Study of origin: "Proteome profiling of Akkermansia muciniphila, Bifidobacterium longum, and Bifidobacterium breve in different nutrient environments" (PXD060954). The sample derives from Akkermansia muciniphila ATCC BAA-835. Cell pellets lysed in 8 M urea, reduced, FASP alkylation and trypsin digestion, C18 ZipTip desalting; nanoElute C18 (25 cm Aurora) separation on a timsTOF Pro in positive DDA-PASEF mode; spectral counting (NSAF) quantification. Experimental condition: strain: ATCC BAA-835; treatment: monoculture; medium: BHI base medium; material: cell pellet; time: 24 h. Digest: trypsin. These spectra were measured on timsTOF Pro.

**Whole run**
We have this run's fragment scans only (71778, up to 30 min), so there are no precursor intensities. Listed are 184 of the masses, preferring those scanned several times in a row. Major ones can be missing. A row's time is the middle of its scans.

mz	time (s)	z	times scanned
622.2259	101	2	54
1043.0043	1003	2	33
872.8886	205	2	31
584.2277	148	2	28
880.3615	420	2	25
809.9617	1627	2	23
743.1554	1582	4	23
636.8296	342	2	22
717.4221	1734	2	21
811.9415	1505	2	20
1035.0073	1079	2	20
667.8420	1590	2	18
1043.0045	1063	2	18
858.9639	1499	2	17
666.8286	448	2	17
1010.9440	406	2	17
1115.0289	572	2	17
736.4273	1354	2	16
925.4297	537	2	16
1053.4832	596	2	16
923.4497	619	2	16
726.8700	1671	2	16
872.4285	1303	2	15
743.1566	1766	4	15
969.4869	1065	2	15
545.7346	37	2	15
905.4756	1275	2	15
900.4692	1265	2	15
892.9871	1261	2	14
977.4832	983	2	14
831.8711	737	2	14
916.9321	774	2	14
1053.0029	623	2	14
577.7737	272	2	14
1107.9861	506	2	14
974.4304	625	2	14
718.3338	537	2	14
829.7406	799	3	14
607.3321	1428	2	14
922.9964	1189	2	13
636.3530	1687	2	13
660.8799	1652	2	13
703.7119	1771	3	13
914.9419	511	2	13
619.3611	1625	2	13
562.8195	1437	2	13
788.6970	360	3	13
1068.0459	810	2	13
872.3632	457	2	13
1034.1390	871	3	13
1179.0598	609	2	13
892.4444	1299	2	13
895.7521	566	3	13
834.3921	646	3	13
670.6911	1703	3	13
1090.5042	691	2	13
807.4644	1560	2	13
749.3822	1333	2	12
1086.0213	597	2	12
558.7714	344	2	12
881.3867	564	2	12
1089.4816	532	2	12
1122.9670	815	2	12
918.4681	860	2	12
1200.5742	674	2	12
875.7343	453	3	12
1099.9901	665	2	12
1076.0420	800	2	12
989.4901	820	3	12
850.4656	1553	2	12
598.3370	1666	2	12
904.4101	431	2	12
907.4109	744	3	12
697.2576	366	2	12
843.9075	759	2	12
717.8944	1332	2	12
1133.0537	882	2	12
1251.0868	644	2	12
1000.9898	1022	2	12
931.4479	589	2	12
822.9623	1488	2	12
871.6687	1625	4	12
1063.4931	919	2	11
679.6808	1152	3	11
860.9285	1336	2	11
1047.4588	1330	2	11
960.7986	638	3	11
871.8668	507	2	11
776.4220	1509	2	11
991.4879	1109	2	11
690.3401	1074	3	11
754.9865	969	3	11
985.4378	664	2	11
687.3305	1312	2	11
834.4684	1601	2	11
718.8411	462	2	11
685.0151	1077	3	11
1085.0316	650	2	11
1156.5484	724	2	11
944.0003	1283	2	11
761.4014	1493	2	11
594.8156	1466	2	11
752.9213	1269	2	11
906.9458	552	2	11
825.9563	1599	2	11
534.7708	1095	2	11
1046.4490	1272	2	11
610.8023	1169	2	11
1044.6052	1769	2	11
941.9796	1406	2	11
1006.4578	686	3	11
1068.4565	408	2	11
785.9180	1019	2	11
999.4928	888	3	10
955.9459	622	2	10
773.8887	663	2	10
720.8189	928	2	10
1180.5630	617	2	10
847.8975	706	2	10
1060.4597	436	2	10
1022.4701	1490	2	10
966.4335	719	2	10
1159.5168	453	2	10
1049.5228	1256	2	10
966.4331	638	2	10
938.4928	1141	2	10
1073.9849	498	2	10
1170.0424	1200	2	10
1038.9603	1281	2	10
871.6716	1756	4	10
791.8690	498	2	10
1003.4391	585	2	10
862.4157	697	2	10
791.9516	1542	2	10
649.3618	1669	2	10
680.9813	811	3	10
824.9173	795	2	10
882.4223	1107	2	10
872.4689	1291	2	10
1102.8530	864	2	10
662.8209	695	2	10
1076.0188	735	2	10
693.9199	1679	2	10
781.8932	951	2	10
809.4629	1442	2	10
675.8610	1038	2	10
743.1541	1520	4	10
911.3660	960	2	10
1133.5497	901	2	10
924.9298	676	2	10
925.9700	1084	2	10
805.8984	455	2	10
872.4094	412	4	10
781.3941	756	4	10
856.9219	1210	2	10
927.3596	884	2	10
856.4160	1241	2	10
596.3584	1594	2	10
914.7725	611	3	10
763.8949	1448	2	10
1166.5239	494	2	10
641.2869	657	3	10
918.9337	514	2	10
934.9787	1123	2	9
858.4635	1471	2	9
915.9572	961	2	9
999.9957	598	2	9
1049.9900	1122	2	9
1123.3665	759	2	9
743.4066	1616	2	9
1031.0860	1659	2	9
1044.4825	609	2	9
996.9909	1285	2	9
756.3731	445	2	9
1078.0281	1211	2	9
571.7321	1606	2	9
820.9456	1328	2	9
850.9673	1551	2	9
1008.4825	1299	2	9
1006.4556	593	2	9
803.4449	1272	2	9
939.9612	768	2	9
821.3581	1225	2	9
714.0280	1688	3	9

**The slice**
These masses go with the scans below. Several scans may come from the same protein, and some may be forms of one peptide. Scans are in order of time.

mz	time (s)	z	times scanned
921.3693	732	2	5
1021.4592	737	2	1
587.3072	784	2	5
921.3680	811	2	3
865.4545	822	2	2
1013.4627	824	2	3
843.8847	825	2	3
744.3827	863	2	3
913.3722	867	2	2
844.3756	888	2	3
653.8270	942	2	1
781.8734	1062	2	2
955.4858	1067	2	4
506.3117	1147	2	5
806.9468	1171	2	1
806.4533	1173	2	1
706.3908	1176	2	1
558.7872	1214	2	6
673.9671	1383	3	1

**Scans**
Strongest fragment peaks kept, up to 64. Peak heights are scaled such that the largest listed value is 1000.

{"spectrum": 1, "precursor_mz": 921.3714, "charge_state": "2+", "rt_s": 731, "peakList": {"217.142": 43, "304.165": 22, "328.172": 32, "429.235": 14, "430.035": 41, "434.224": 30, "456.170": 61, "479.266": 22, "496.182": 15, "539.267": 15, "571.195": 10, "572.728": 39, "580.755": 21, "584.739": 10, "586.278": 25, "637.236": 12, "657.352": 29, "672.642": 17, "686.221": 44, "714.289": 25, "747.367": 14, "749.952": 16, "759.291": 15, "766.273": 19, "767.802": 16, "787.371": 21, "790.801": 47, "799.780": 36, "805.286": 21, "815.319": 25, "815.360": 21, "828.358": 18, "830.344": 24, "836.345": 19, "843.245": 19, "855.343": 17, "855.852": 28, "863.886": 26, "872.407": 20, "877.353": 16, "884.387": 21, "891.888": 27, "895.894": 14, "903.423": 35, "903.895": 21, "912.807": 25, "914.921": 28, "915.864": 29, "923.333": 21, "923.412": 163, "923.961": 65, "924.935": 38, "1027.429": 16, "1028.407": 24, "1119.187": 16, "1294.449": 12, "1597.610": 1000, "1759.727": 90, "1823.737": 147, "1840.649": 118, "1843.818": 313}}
Explained peaks:
m/z 304.165: y2
m/z 1027.429: y8
m/z 1597.610: y13
m/z 855.852: y14(2+)
m/z 815.319: b7
m/z 790.801: y13-NH3(2+)
m/z 456.170: PNED internal
Peptide matches: {"MLPNEDDDSC[+57.0215]M[+15.9949]TLER": "moderate, 80%"}

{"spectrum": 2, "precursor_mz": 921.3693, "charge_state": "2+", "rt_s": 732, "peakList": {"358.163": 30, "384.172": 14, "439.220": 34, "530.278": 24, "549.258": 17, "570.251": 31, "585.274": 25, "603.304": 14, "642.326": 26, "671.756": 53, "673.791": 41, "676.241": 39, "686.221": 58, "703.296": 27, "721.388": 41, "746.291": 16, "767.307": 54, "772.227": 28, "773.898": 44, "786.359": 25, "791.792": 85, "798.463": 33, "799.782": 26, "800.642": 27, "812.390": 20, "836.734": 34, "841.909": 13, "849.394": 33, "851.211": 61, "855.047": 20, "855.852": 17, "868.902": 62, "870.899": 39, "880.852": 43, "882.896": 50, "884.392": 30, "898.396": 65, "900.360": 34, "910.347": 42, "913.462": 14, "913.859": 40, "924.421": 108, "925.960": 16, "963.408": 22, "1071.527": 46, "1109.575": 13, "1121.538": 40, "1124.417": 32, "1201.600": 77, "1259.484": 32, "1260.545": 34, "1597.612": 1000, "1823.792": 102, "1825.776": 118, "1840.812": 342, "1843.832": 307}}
Explained peaks:
m/z 1597.612: y13
m/z 855.852: y14(2+)
m/z 585.274: b5
m/z 1124.417: y9-H2O
Peptide matches: {"MLPNEDDDSC[+57.0215]M[+15.9949]TLER": "low, 60%"}

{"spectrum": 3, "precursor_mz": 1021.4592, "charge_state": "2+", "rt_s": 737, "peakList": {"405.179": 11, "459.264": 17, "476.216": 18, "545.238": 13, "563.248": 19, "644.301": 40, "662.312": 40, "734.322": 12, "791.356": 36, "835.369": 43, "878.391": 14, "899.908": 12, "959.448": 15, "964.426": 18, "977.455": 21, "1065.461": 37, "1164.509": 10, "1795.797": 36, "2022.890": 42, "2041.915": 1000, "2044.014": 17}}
Explained peaks:
m/z 459.264: y4
m/z 734.322: y6
m/z 835.369: y7
m/z 964.426: y8
m/z 1065.461: y9
m/z 1164.509: y10
m/z 1795.797: y17
m/z 405.179: b4
m/z 476.216: b5
m/z 563.248: b6
m/z 662.312: b7
m/z 791.356: b8
m/z 878.391: b9
m/z 977.455: b10
m/z 545.238: b6-H2O
m/z 644.301: b7-H2O
m/z 959.448: b10-H2O
m/z 2041.915: precursor
Peptide matches: {"VM[+15.9949]TGASVESVTETC[+57.0215]DGQVR": "very high, 99%"}

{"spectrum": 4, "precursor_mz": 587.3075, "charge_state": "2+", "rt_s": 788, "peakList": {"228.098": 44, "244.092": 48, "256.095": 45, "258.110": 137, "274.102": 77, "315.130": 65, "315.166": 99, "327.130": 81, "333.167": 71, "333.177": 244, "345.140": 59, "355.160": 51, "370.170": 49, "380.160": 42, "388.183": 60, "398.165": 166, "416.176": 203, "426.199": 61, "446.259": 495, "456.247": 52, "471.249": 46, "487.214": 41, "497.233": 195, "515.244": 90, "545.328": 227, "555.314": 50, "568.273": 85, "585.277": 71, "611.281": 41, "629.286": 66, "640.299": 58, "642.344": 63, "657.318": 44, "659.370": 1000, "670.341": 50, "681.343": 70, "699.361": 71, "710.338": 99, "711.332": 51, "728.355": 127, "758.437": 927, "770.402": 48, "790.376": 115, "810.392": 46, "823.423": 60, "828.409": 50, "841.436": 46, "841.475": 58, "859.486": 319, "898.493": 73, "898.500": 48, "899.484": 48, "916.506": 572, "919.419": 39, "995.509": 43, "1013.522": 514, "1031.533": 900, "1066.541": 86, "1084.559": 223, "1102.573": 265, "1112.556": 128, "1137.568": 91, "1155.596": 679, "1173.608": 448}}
Explained peaks:
m/z 333.177: y3
m/z 446.259: y4
m/z 545.328: y5
m/z 659.370: y6
m/z 758.437: y7
m/z 859.486: y8
m/z 916.506: y9
m/z 1031.533: y10
m/z 1102.573: y11
m/z 258.110: b3
m/z 315.130: b4
m/z 416.176: b5
m/z 515.244: b6
m/z 629.286: b7
m/z 728.355: b8
m/z 841.436: b9
m/z 315.166: y3-H2O
m/z 642.344: y6-NH3
m/z 841.475: y8-H2O
m/z 898.500: y9-H2O
m/z 899.484: y9-NH3
m/z 1013.522: y10-H2O
m/z 1084.559: y11-H2O
m/z 398.165: b5-H2O
m/z 497.233: b6-H2O
m/z 611.281: b7-H2O
m/z 710.338: b8-H2O
m/z 711.332: b8-NH3
m/z 823.423: b9-H2O
m/z 388.183: a5
m/z 1173.608: precursor
m/z 244.092: ADG internal
m/z 274.102: DGT internal
m/z 345.140: ADGT internal
m/z 456.247: NVLE internal
Peptide matches: {"AADGTVNVLEGK": "very high, 99%"}

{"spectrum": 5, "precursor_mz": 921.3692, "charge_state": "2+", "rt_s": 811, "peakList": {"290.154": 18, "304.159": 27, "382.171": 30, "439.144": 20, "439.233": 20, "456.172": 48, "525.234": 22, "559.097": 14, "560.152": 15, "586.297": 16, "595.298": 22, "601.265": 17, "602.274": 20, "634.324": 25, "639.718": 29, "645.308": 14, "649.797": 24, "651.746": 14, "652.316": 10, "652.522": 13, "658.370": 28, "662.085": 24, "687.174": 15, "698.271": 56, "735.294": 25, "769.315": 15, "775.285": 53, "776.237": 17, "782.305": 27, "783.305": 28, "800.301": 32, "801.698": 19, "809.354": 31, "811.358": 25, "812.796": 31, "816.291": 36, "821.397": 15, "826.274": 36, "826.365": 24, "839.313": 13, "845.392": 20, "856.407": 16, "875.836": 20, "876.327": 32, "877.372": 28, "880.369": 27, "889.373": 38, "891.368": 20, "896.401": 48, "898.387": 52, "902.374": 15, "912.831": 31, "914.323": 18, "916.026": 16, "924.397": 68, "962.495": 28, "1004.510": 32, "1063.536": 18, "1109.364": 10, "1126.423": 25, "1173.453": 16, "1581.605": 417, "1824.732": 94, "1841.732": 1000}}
Explained peaks:
m/z 304.159: y2
m/z 809.354: y6
m/z 896.401: y7
m/z 1126.423: y9
m/z 1581.605: y13
m/z 601.265: b5
m/z 782.305: y13-H2O(2+)
m/z 698.271: b6-H2O
m/z 1841.732: precursor
m/z 456.172: PNED internal
Peptide matches: {"M[+15.9949]LPNEDDDSC[+57.0215]MTLER": "high, 90%"}

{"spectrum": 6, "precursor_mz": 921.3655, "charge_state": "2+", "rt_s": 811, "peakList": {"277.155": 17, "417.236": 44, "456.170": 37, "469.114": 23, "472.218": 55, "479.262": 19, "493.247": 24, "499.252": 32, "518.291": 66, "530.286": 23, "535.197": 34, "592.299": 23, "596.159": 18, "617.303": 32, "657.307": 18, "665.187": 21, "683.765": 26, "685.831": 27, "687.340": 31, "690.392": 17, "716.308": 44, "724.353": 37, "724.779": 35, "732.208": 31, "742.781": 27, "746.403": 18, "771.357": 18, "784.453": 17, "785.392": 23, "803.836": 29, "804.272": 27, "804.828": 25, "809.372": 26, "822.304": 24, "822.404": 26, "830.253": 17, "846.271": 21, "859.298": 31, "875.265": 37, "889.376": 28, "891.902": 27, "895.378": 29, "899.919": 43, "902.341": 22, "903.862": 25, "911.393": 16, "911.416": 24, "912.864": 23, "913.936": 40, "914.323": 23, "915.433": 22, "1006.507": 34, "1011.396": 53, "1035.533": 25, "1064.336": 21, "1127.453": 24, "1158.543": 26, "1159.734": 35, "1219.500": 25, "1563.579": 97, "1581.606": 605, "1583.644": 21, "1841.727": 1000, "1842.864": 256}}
Explained peaks:
m/z 518.291: y4
m/z 742.781: y12(2+)
m/z 1581.606: y13
m/z 472.218: b4
m/z 1841.727: precursor
m/z 456.170: PNED internal
Peptide matches: {"M[+15.9949]LPNEDDDSC[+57.0215]MTLER": "high, 90%"}

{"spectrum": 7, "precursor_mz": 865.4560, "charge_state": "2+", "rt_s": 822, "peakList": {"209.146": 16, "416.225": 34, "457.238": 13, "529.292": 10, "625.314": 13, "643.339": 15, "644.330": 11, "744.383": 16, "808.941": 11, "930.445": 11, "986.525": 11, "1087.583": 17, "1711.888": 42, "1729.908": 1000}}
Explained peaks:
m/z 416.225: y4
m/z 986.525: y10
m/z 1087.583: y11
m/z 457.238: b4
m/z 643.339: b6
m/z 744.383: b7
m/z 930.445: b9
m/z 1729.908: precursor
Peptide matches: {"NKVDSVTGEASIISPGR": "high, 90%"}

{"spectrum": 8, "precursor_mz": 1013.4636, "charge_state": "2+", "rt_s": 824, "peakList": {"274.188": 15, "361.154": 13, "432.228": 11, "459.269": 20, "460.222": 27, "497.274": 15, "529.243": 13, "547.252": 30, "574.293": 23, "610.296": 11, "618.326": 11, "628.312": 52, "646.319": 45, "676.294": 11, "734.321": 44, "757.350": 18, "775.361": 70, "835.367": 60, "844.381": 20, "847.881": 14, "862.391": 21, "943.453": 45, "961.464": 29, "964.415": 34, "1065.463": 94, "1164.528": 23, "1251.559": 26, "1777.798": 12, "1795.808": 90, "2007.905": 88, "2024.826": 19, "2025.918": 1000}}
Relative to scan 3, the neutral mass is about 15.99 Da lighter. Shared peaks include scan 3's y4, y6, y7, y8, y9, y10 and y17. Moved by the same mass: scan 3's b5 to 460.222, b6 to 547.252, b7 to 646.319, b8 to 775.361, b9 to 862.391.
Explained peaks:
m/z 274.188: y2
m/z 459.269: y4
m/z 574.293: y5
m/z 734.321: y6
m/z 835.367: y7
m/z 964.415: y8
m/z 1065.463: y9
m/z 1164.528: y10
m/z 1251.559: y11
m/z 847.881: y16(2+)
m/z 1795.808: y17
m/z 460.222: b5
m/z 547.252: b6
m/z 646.319: b7
m/z 775.361: b8
m/z 862.391: b9
m/z 961.464: b10
m/z 1777.798: y17-H2O
m/z 529.243: b6-H2O
m/z 628.312: b7-H2O
m/z 757.350: b8-H2O
m/z 844.381: b9-H2O
m/z 943.453: b10-H2O
m/z 432.228: a5
m/z 618.326: a7
m/z 2025.918: precursor
m/z 361.154: MTGA internal
Peptide matches: {"VMTGASVESVTETC[+57.0215]DGQVR": "very high, 99%"}

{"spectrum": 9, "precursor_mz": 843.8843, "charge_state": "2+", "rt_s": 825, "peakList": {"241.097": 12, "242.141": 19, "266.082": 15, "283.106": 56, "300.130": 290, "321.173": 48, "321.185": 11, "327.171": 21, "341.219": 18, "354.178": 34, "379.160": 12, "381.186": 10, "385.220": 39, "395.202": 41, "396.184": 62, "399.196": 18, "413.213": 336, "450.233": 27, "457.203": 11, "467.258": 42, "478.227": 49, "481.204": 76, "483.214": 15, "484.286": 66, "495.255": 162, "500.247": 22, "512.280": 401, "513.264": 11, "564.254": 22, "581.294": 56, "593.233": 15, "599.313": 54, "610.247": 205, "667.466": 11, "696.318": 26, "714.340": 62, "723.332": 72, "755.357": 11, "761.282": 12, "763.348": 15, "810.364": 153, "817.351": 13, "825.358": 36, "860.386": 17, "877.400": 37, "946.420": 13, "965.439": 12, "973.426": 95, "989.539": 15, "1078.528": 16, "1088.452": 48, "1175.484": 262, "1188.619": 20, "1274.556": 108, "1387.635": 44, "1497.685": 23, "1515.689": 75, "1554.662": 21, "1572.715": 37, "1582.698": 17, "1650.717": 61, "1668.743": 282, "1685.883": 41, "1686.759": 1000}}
Explained peaks:
m/z 321.173: y3
m/z 481.204: y4
m/z 610.247: y5
m/z 723.332: y6
m/z 810.364: y7
m/z 973.426: y8
m/z 1088.452: y9
m/z 1175.484: y10
m/z 1274.556: y11
m/z 1387.635: y12
m/z 1515.689: y13
m/z 1572.715: y14
m/z 300.130: b3
m/z 413.213: b4
m/z 512.280: b5
m/z 599.313: b6
m/z 714.340: b7
m/z 877.400: b8
m/z 1497.685: y13-H2O
m/z 283.106: b3-NH3
m/z 395.202: b4-H2O
m/z 396.184: b4-NH3
m/z 495.255: b5-NH3
m/z 946.420: b9-H2O
m/z 385.220: a4
m/z 484.286: a5
m/z 1686.759: precursor
m/z 341.219: QLV internal
Peptide matches: {"NGQLVSDYSIEC[+57.0215]SSK": "very high, 99%"}

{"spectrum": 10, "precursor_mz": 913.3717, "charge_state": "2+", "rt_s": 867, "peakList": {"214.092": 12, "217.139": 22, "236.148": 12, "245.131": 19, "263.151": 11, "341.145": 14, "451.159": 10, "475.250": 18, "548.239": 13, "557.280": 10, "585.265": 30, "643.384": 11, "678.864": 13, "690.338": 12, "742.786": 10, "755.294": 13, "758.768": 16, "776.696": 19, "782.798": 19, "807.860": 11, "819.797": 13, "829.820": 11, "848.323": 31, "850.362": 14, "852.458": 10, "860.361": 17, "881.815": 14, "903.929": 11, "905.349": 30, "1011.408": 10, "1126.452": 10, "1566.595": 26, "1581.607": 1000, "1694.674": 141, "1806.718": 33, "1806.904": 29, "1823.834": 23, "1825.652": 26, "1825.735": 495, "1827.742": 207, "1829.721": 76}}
Explained peaks:
m/z 1011.408: y8
m/z 1126.452: y9
m/z 742.786: y12(2+)
m/z 1581.607: y13
m/z 1694.674: y14
m/z 245.131: b2
m/z 585.265: b5
m/z 782.798: y13-NH3(2+)
m/z 217.139: a2
m/z 1825.735: precursor
m/z 341.145: PNE internal
Peptide matches: {"MLPNEDDDSC[+57.0215]MTLER": "high, 90%"}

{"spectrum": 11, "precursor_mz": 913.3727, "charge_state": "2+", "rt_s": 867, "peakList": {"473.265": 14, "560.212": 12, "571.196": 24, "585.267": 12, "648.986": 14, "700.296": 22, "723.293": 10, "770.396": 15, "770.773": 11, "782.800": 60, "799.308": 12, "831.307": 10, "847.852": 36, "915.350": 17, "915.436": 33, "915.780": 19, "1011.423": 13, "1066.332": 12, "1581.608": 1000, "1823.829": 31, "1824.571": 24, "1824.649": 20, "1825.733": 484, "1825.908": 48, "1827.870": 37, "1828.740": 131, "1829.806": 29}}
Same precursor as scan 10 and at about the same time. Shared peaks include that scan's b5, y8 and y13.
Explained peaks:
m/z 1011.423: y8
m/z 1581.608: y13
m/z 847.852: y14(2+)
m/z 585.267: b5
m/z 700.296: b6
m/z 782.800: y13-NH3(2+)
m/z 1825.733: precursor
m/z 571.196: PNEDD internal
Peptide matches: {"MLPNEDDDSC[+57.0215]MTLER": "high, 90%"}

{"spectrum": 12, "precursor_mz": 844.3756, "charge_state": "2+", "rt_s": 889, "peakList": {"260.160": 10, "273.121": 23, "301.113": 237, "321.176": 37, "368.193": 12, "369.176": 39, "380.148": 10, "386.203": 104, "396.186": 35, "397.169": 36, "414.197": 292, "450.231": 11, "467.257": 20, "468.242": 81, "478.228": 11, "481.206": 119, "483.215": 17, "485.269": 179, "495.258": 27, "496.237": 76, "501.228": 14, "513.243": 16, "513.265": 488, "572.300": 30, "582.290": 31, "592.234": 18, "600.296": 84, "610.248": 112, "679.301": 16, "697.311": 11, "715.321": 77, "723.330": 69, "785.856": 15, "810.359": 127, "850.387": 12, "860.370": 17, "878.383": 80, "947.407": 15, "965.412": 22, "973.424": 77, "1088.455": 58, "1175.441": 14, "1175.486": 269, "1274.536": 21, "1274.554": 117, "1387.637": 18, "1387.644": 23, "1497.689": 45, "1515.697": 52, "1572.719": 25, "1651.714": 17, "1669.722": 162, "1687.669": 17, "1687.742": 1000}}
Compared with scan 9, the neutral mass is about 0.98 Da heavier. Shared peaks include scan 9's y7, y8, y9, y10, y11, y12, y13 and y14. Moved by the same mass: that scan's b3 to 301.113, b4 to 414.197, b5 to 513.265, b6 to 600.296, b7 to 715.321.
Explained peaks:
m/z 321.176: y3
m/z 481.206: y4
m/z 610.248: y5
m/z 723.330: y6
m/z 810.359: y7
m/z 973.424: y8
m/z 1088.455: y9
m/z 1175.486: y10
m/z 1274.554: y11
m/z 1387.644: y12
m/z 1515.697: y13
m/z 1572.719: y14
m/z 301.113: b3
m/z 414.197: b4
m/z 513.265: b5
m/z 600.296: b6
m/z 715.321: b7
m/z 878.383: b8
m/z 965.412: b9
m/z 592.234: y5-H2O
m/z 1497.689: y13-H2O
m/z 396.186: b4-H2O
m/z 397.169: b4-NH3
m/z 495.258: b5-H2O
m/z 496.237: b5-NH3
m/z 582.290: b6-H2O
m/z 697.311: b7-H2O
m/z 860.370: b8-H2O
m/z 947.407: b9-H2O
m/z 273.121: a3
m/z 386.203: a4
m/z 485.269: a5
m/z 572.300: a6
m/z 850.387: a8
m/z 1687.742: precursor
Peptide matches: {"N[+0.9840]GQLVSDYSIEC[+57.0215]SSK": "very high, 98%"}

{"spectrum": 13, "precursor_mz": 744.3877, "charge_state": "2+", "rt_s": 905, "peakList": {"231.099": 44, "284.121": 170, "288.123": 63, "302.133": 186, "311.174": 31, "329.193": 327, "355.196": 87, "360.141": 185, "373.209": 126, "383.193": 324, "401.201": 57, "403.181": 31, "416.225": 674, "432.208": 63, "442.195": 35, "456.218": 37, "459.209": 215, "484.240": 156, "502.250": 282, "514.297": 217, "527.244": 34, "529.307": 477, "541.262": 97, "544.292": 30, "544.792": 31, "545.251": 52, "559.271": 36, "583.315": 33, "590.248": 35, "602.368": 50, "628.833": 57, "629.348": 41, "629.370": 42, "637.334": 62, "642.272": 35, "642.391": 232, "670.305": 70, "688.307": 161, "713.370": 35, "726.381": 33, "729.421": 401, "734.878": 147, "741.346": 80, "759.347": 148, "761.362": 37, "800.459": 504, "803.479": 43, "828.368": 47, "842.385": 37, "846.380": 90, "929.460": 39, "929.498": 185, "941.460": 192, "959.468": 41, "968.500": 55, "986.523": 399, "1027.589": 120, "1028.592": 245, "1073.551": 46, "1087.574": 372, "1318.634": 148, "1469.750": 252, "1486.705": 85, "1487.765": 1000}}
Relative to scan 7, this peptide measures about 242.14 Da lighter. Shared peaks include that scan's y4, y10 and y11. Shifted by that mass: scan 7's b6 to 401.201 (b4 here), b7 to 502.250 (b5 here), b9 to 688.307 (b7 here).
Explained peaks:
m/z 329.193: y3
m/z 416.225: y4
m/z 529.307: y5
m/z 642.391: y6
m/z 729.421: y7
m/z 800.459: y8
m/z 929.498: y9
m/z 986.523: y10
m/z 1087.574: y11
m/z 544.292: y11(2+)
m/z 637.334: y13(2+)
m/z 302.133: b3
m/z 401.201: b4
m/z 502.250: b5
m/z 559.271: b6
m/z 688.307: b7
m/z 759.347: b8
m/z 846.380: b9
m/z 959.468: b10
m/z 968.500: y10-H2O
m/z 628.833: y13-NH3(2+)
m/z 284.121: b3-H2O
m/z 383.193: b4-H2O
m/z 484.240: b5-H2O
m/z 541.262: b6-H2O
m/z 670.305: b7-H2O
m/z 741.346: b8-H2O
m/z 828.368: b9-H2O
m/z 941.460: b10-H2O
m/z 373.209: a4
m/z 1487.765: precursor
m/z 355.196: ISPG internal
m/z 403.181: DSVT internal
m/z 544.792: y11(2+) iso1
Peptide matches: {"VDSVTGEASIISPGR": "very high, 99%"}

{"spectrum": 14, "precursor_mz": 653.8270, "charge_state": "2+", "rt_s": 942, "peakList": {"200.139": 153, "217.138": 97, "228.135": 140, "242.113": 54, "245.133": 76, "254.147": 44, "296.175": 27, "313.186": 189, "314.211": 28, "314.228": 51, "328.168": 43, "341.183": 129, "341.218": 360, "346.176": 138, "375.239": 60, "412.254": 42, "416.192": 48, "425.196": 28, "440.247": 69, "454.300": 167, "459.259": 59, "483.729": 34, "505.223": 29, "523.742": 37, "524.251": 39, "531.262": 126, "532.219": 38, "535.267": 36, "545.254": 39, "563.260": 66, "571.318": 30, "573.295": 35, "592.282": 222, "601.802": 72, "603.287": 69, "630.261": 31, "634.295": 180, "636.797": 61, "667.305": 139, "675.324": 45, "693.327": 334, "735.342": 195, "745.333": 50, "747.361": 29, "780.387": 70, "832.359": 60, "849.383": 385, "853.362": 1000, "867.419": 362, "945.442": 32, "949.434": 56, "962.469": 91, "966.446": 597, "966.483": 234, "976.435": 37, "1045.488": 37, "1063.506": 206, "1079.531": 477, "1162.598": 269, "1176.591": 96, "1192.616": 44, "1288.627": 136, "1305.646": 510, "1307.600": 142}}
Explained peaks:
m/z 375.239: y3
m/z 535.267: y4
m/z 592.282: y5
m/z 693.327: y6
m/z 853.362: y7
m/z 966.446: y8
m/z 483.729: y8(2+)
m/z 1079.531: y9
m/z 1192.616: y10
m/z 228.135: b2
m/z 341.218: b3
m/z 454.300: b4
m/z 675.324: y6-H2O
m/z 949.434: y8-NH3
m/z 531.262: y9-H2O(2+)
m/z 200.139: a2
Peptide matches: {"NILIC[+57.0215]TGC[+57.0215]VTR": "high, 90%"}
Probable co-eluting peptide: MITLNTAQEMR [z=2] - b2 245.133, y4 563.260, y5 634.295, y6 735.342, y7 849.383, y8 962.469

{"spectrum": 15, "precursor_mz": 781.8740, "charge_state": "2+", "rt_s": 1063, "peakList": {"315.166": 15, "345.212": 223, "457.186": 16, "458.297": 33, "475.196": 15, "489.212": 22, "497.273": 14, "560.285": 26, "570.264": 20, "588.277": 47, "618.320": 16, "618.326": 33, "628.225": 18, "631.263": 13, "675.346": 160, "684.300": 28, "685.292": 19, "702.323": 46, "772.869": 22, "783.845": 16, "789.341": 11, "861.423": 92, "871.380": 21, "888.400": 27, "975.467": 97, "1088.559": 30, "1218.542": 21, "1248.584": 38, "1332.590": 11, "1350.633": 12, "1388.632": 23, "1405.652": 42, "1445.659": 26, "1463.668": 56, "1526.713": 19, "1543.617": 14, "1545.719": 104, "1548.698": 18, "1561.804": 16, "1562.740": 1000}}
Explained peaks:
m/z 345.212: y3
m/z 458.297: y4
m/z 618.326: y5
m/z 675.346: y6
m/z 861.423: y7
m/z 975.467: y8
m/z 1088.559: y9
m/z 1248.584: y10
m/z 1463.668: y13
m/z 315.166: b4
m/z 475.196: b5
m/z 588.277: b6
m/z 702.323: b7
m/z 888.400: b8
m/z 1218.542: b11
m/z 1332.590: y11-NH3
m/z 1388.632: y12-H2O
m/z 1445.659: y13-H2O
m/z 457.186: b5-H2O
m/z 570.264: b6-H2O
m/z 685.292: b7-NH3
m/z 871.380: b8-NH3
m/z 560.285: a6
m/z 772.869: precursor-H2O(2+)
m/z 1562.740: precursor
m/z 489.212: TC[+57.0215]LN internal
Peptide matches: {"VGGTC[+57.0215]LNWGC[+57.0215]IPTK": "very high, 99%"}

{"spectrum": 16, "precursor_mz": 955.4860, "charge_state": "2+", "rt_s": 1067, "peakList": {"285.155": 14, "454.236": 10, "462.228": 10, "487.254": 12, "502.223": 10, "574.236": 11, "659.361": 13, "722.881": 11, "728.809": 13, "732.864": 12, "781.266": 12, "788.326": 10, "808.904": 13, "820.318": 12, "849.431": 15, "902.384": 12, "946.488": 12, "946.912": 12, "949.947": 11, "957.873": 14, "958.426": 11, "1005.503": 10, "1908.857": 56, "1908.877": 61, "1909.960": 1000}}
Explained peaks: none made
Peptide matches: unknown

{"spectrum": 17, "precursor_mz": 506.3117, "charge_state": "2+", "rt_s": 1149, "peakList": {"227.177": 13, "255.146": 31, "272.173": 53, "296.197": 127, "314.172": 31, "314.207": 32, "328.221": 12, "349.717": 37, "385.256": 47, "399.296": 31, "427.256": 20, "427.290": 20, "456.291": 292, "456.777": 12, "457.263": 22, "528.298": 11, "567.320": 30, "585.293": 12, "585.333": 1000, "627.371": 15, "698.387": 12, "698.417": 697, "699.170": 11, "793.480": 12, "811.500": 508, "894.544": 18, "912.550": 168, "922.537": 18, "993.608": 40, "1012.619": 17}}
Explained peaks:
m/z 272.173: y2
m/z 385.256: y3
m/z 456.291: y4
m/z 585.333: y5
m/z 698.417: y6
m/z 349.717: y6(2+)
m/z 811.500: y7
m/z 912.550: y8
m/z 456.777: y8(2+)
m/z 314.207: b3
m/z 427.290: b4
m/z 627.371: b6
m/z 255.146: y2-NH3
m/z 567.320: y5-H2O
m/z 894.544: y8-H2O
m/z 296.197: b3-H2O
m/z 399.296: a4
m/z 227.177: LI internal
m/z 314.172: IEA internal
m/z 328.221: TLI internal
m/z 427.256: LIEA internal
m/z 457.263: TLIE internal
Peptide matches: {"VTLIEALPR": "very high, 99%"}

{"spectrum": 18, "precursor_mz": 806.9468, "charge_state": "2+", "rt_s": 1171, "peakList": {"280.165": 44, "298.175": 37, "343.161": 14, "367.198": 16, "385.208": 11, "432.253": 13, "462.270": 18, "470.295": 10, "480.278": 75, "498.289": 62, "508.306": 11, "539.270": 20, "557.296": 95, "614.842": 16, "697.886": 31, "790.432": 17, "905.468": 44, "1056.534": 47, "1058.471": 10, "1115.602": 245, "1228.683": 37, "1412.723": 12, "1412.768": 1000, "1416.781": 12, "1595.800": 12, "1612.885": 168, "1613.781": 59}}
Explained peaks:
m/z 432.253: y4
m/z 790.432: y8
m/z 905.468: y9
m/z 1115.602: y11
m/z 1228.683: y12
m/z 614.842: y12(2+)
m/z 1412.768: y14
m/z 298.175: b3
m/z 385.208: b4
m/z 498.289: b5
m/z 697.886: y14-H2O(2+)
m/z 280.165: b3-H2O
m/z 367.198: b4-H2O
m/z 480.278: b5-H2O
m/z 470.295: a5
m/z 1612.885: precursor
m/z 508.306: PSLPL internal
Peptide matches: {"TVPSLPLN[+0.9840]GTTVIGSR": "high, 90%"}

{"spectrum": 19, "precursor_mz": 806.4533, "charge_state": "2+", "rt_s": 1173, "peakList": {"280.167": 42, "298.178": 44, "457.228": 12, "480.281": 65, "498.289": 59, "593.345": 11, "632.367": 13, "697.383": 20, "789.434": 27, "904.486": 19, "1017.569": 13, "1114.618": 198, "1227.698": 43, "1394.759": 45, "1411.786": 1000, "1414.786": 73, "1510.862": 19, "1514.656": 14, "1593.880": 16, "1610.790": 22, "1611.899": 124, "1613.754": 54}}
Against scan 18, the neutral mass is about 0.99 Da lighter. Recurring here: that scan's b3 and b5. Moved by the same mass: scan 18's y9 to 904.486, y11 to 1114.618, y12 to 1227.698, y14 to 1411.786.
Explained peaks:
m/z 632.367: y6
m/z 904.486: y9
m/z 1017.569: y10
m/z 1114.618: y11
m/z 1227.698: y12
m/z 1411.786: y14
m/z 1510.862: y15
m/z 298.178: b3
m/z 498.289: b5
m/z 1394.759: y14-NH3
m/z 697.383: y14-H2O(2+)
m/z 280.167: b3-H2O
m/z 480.281: b5-H2O
m/z 1611.899: precursor
Peptide matches: {"TVPSLPLNGTTVIGSR": "very high, 99%"}

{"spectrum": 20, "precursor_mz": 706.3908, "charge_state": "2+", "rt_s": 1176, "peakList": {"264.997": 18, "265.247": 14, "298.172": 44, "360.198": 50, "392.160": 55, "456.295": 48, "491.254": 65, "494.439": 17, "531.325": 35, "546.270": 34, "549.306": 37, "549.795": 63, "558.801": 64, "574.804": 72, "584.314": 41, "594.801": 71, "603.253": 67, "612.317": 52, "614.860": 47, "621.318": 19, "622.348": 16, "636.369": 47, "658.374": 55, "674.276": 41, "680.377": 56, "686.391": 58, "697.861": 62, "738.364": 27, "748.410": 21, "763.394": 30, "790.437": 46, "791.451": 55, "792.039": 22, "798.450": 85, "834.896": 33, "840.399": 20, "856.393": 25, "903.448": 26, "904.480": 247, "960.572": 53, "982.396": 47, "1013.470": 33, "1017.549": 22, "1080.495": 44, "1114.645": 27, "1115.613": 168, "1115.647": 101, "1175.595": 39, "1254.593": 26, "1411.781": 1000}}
Against scan 19, the neutral mass is about 200.12 Da lighter. Shared peaks include scan 19's y9 and y10. Shifted by that mass: scan 19's b5 to 298.172 (b3 here).
Explained peaks:
m/z 531.325: y5
m/z 790.437: y8
m/z 904.480: y9
m/z 1017.549: y10
m/z 298.172: b3
m/z 622.348: b6
m/z 549.306: y11-NH3(2+)
m/z 763.394: b8-NH3
m/z 1411.781: precursor
Peptide matches: {"PSLPLNGTTVIGSR": "moderate, 70%"}

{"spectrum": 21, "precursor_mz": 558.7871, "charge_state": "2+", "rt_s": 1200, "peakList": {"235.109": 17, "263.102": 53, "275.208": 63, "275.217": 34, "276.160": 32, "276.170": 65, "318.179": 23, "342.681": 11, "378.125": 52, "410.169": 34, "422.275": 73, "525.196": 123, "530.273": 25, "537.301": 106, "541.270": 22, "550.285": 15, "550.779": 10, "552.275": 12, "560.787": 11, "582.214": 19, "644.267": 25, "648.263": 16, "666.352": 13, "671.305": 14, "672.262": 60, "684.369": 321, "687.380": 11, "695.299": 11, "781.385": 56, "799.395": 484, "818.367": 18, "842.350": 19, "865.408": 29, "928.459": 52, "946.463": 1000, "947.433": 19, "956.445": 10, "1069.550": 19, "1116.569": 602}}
Explained peaks:
m/z 275.208: y2
m/z 422.275: y3
m/z 537.301: y4
m/z 684.369: y5
m/z 799.395: y6
m/z 946.463: y7
m/z 530.273: y8(2+)
m/z 318.179: b3
m/z 695.299: b6
m/z 666.352: y5-H2O
m/z 781.385: y6-H2O
m/z 928.459: y7-H2O
m/z 1116.569: precursor
m/z 235.109: FD-CO internal
m/z 263.102: FD internal
m/z 276.170: FK internal
m/z 378.125: DFD internal
m/z 410.169: FDF internal
m/z 525.196: FDFD internal
Peptide matches: {"GIFDFDFKK": "very high, 99%"}

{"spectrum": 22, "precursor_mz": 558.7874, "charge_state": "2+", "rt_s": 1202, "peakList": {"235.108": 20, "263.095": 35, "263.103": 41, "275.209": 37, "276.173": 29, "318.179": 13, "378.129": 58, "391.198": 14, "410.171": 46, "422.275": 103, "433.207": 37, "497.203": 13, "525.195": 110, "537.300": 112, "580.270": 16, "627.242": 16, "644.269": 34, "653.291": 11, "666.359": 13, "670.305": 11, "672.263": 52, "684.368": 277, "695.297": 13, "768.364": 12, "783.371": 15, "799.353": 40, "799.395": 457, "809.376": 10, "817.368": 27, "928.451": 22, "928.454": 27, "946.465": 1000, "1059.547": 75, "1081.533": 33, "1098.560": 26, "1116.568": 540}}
The same precursor as scan 21 and at about the same time. Shared peaks include that scan's b3, b6, y2, y3, y4, y5, y6 and y7.
Explained peaks:
m/z 275.209: y2
m/z 422.275: y3
m/z 537.300: y4
m/z 684.368: y5
m/z 799.395: y6
m/z 946.465: y7
m/z 1059.547: y8
m/z 318.179: b3
m/z 433.207: b4
m/z 580.270: b5
m/z 695.297: b6
m/z 666.359: y5-H2O
m/z 391.198: y6-H2O(2+)
m/z 928.454: y7-H2O
m/z 1116.568: precursor
m/z 235.108: FD-CO internal
m/z 263.103: FD internal
m/z 378.129: DFD internal
m/z 410.171: FDF internal
m/z 525.195: FDFD internal
Peptide matches: {"GIFDFDFKK": "very high, 99%"}

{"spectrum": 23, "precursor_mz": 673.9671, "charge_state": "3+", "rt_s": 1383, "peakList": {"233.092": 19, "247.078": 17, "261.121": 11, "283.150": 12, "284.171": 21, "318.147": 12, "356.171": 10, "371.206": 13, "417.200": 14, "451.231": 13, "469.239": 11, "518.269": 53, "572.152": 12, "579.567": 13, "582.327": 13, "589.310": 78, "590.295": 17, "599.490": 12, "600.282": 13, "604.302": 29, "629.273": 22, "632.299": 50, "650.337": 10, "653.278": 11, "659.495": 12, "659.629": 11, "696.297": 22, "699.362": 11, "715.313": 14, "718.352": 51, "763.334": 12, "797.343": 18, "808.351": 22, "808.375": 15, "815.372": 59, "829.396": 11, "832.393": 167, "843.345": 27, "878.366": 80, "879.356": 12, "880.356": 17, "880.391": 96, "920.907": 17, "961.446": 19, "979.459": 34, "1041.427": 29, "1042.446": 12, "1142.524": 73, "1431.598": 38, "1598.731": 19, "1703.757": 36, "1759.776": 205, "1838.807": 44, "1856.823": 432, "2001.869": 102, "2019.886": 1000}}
Explained peaks:
m/z 284.171: y2
m/z 371.206: y3
m/z 518.269: y4
m/z 589.310: y5
m/z 718.352: y6
m/z 832.393: y7
m/z 979.459: y8
m/z 1142.524: y9
m/z 629.273: y10(2+)
m/z 808.375: y14(2+)
m/z 1759.776: y16
m/z 880.391: y16(2+)
m/z 1856.823: y17
m/z 261.121: b2
m/z 318.147: b3
m/z 632.299: b7
m/z 763.334: b8
m/z 878.366: b9
m/z 1041.427: b10
m/z 1431.598: b13
m/z 815.372: y7-NH3
m/z 961.446: y8-H2O
m/z 1838.807: y17-H2O
m/z 2019.886: precursor
m/z 469.239: PGSGGI internal
Peptide matches: {"YPGSGGIMDYFNEAFSHK": "very high, 99%"}

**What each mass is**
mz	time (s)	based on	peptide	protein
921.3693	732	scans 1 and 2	MLPNEDDDSC[+57.0215]M[+15.9949]TLER (uncertain)	Dihydrolipoyl dehydrogenase (B2UM63), if the peptide is right
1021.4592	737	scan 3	VM[+15.9949]TGASVESVTETC[+57.0215]DGQVR	Dihydrolipoyl dehydrogenase (B2UM63)
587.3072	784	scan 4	AADGTVNVLEGK	Dihydrolipoyl dehydrogenase (B2UM63)
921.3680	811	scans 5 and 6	M[+15.9949]LPNEDDDSC[+57.0215]MTLER	Dihydrolipoyl dehydrogenase (B2UM63)
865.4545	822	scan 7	NKVDSVTGEASIISPGR	Dihydrolipoyl dehydrogenase (B2UM63)
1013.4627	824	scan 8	VMTGASVESVTETC[+57.0215]DGQVR	Dihydrolipoyl dehydrogenase (B2UM63)
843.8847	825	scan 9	NGQLVSDYSIEC[+57.0215]SSK	Uncharacterized protein (B2UR85)
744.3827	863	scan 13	VDSVTGEASIISPGR	Dihydrolipoyl dehydrogenase (B2UM63)
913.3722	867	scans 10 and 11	MLPNEDDDSC[+57.0215]MTLER	Dihydrolipoyl dehydrogenase (B2UM63)
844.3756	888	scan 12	N[+0.9840]GQLVSDYSIEC[+57.0215]SSK	Uncharacterized protein (B2UR85)
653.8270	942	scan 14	NILIC[+57.0215]TGC[+57.0215]VTR	Dihydrolipoyl dehydrogenase (B2UM63)
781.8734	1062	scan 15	VGGTC[+57.0215]LNWGC[+57.0215]IPTK	Dihydrolipoyl dehydrogenase (B2UM63)
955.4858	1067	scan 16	unassigned	-
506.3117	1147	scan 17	VTLIEALPR	Dihydrolipoyl dehydrogenase (B2UM63)
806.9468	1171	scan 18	TVPSLPLN[+0.9840]GTTVIGSR	Dihydrolipoyl dehydrogenase (B2UM63)
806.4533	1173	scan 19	TVPSLPLNGTTVIGSR	Dihydrolipoyl dehydrogenase (B2UM63)
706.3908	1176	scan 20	PSLPLNGTTVIGSR (uncertain)	Dihydrolipoyl dehydrogenase (B2UM63), if the peptide is right
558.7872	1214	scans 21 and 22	GIFDFDFKK	Uncharacterized protein (B2UR85)
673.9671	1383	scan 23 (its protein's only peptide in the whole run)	YPGSGGIMDYFNEAFSHK	Amino acid permease-associated region (B2UQ19) (rests on one peptide)

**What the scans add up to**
- Scans 3, 4, 5, 6, 7, 8, 10, 11, 13, 14, 15, 17, 18 and 19: 9 peptides of Dihydrolipoyl dehydrogenase (Amuc_1689, B2UM63). These scans cover residues 36-49, 104-120, 125-163, 198-221 and 230-248 of its 462 residues. Scans 1, 2 and 20 may belong here too.
- Scans 9, 12, 21 and 22: 2 peptides of Uncharacterized protein (Amuc_1144, B2UR85). These scans cover residues 142-156 and 171-179 of its 192 residues.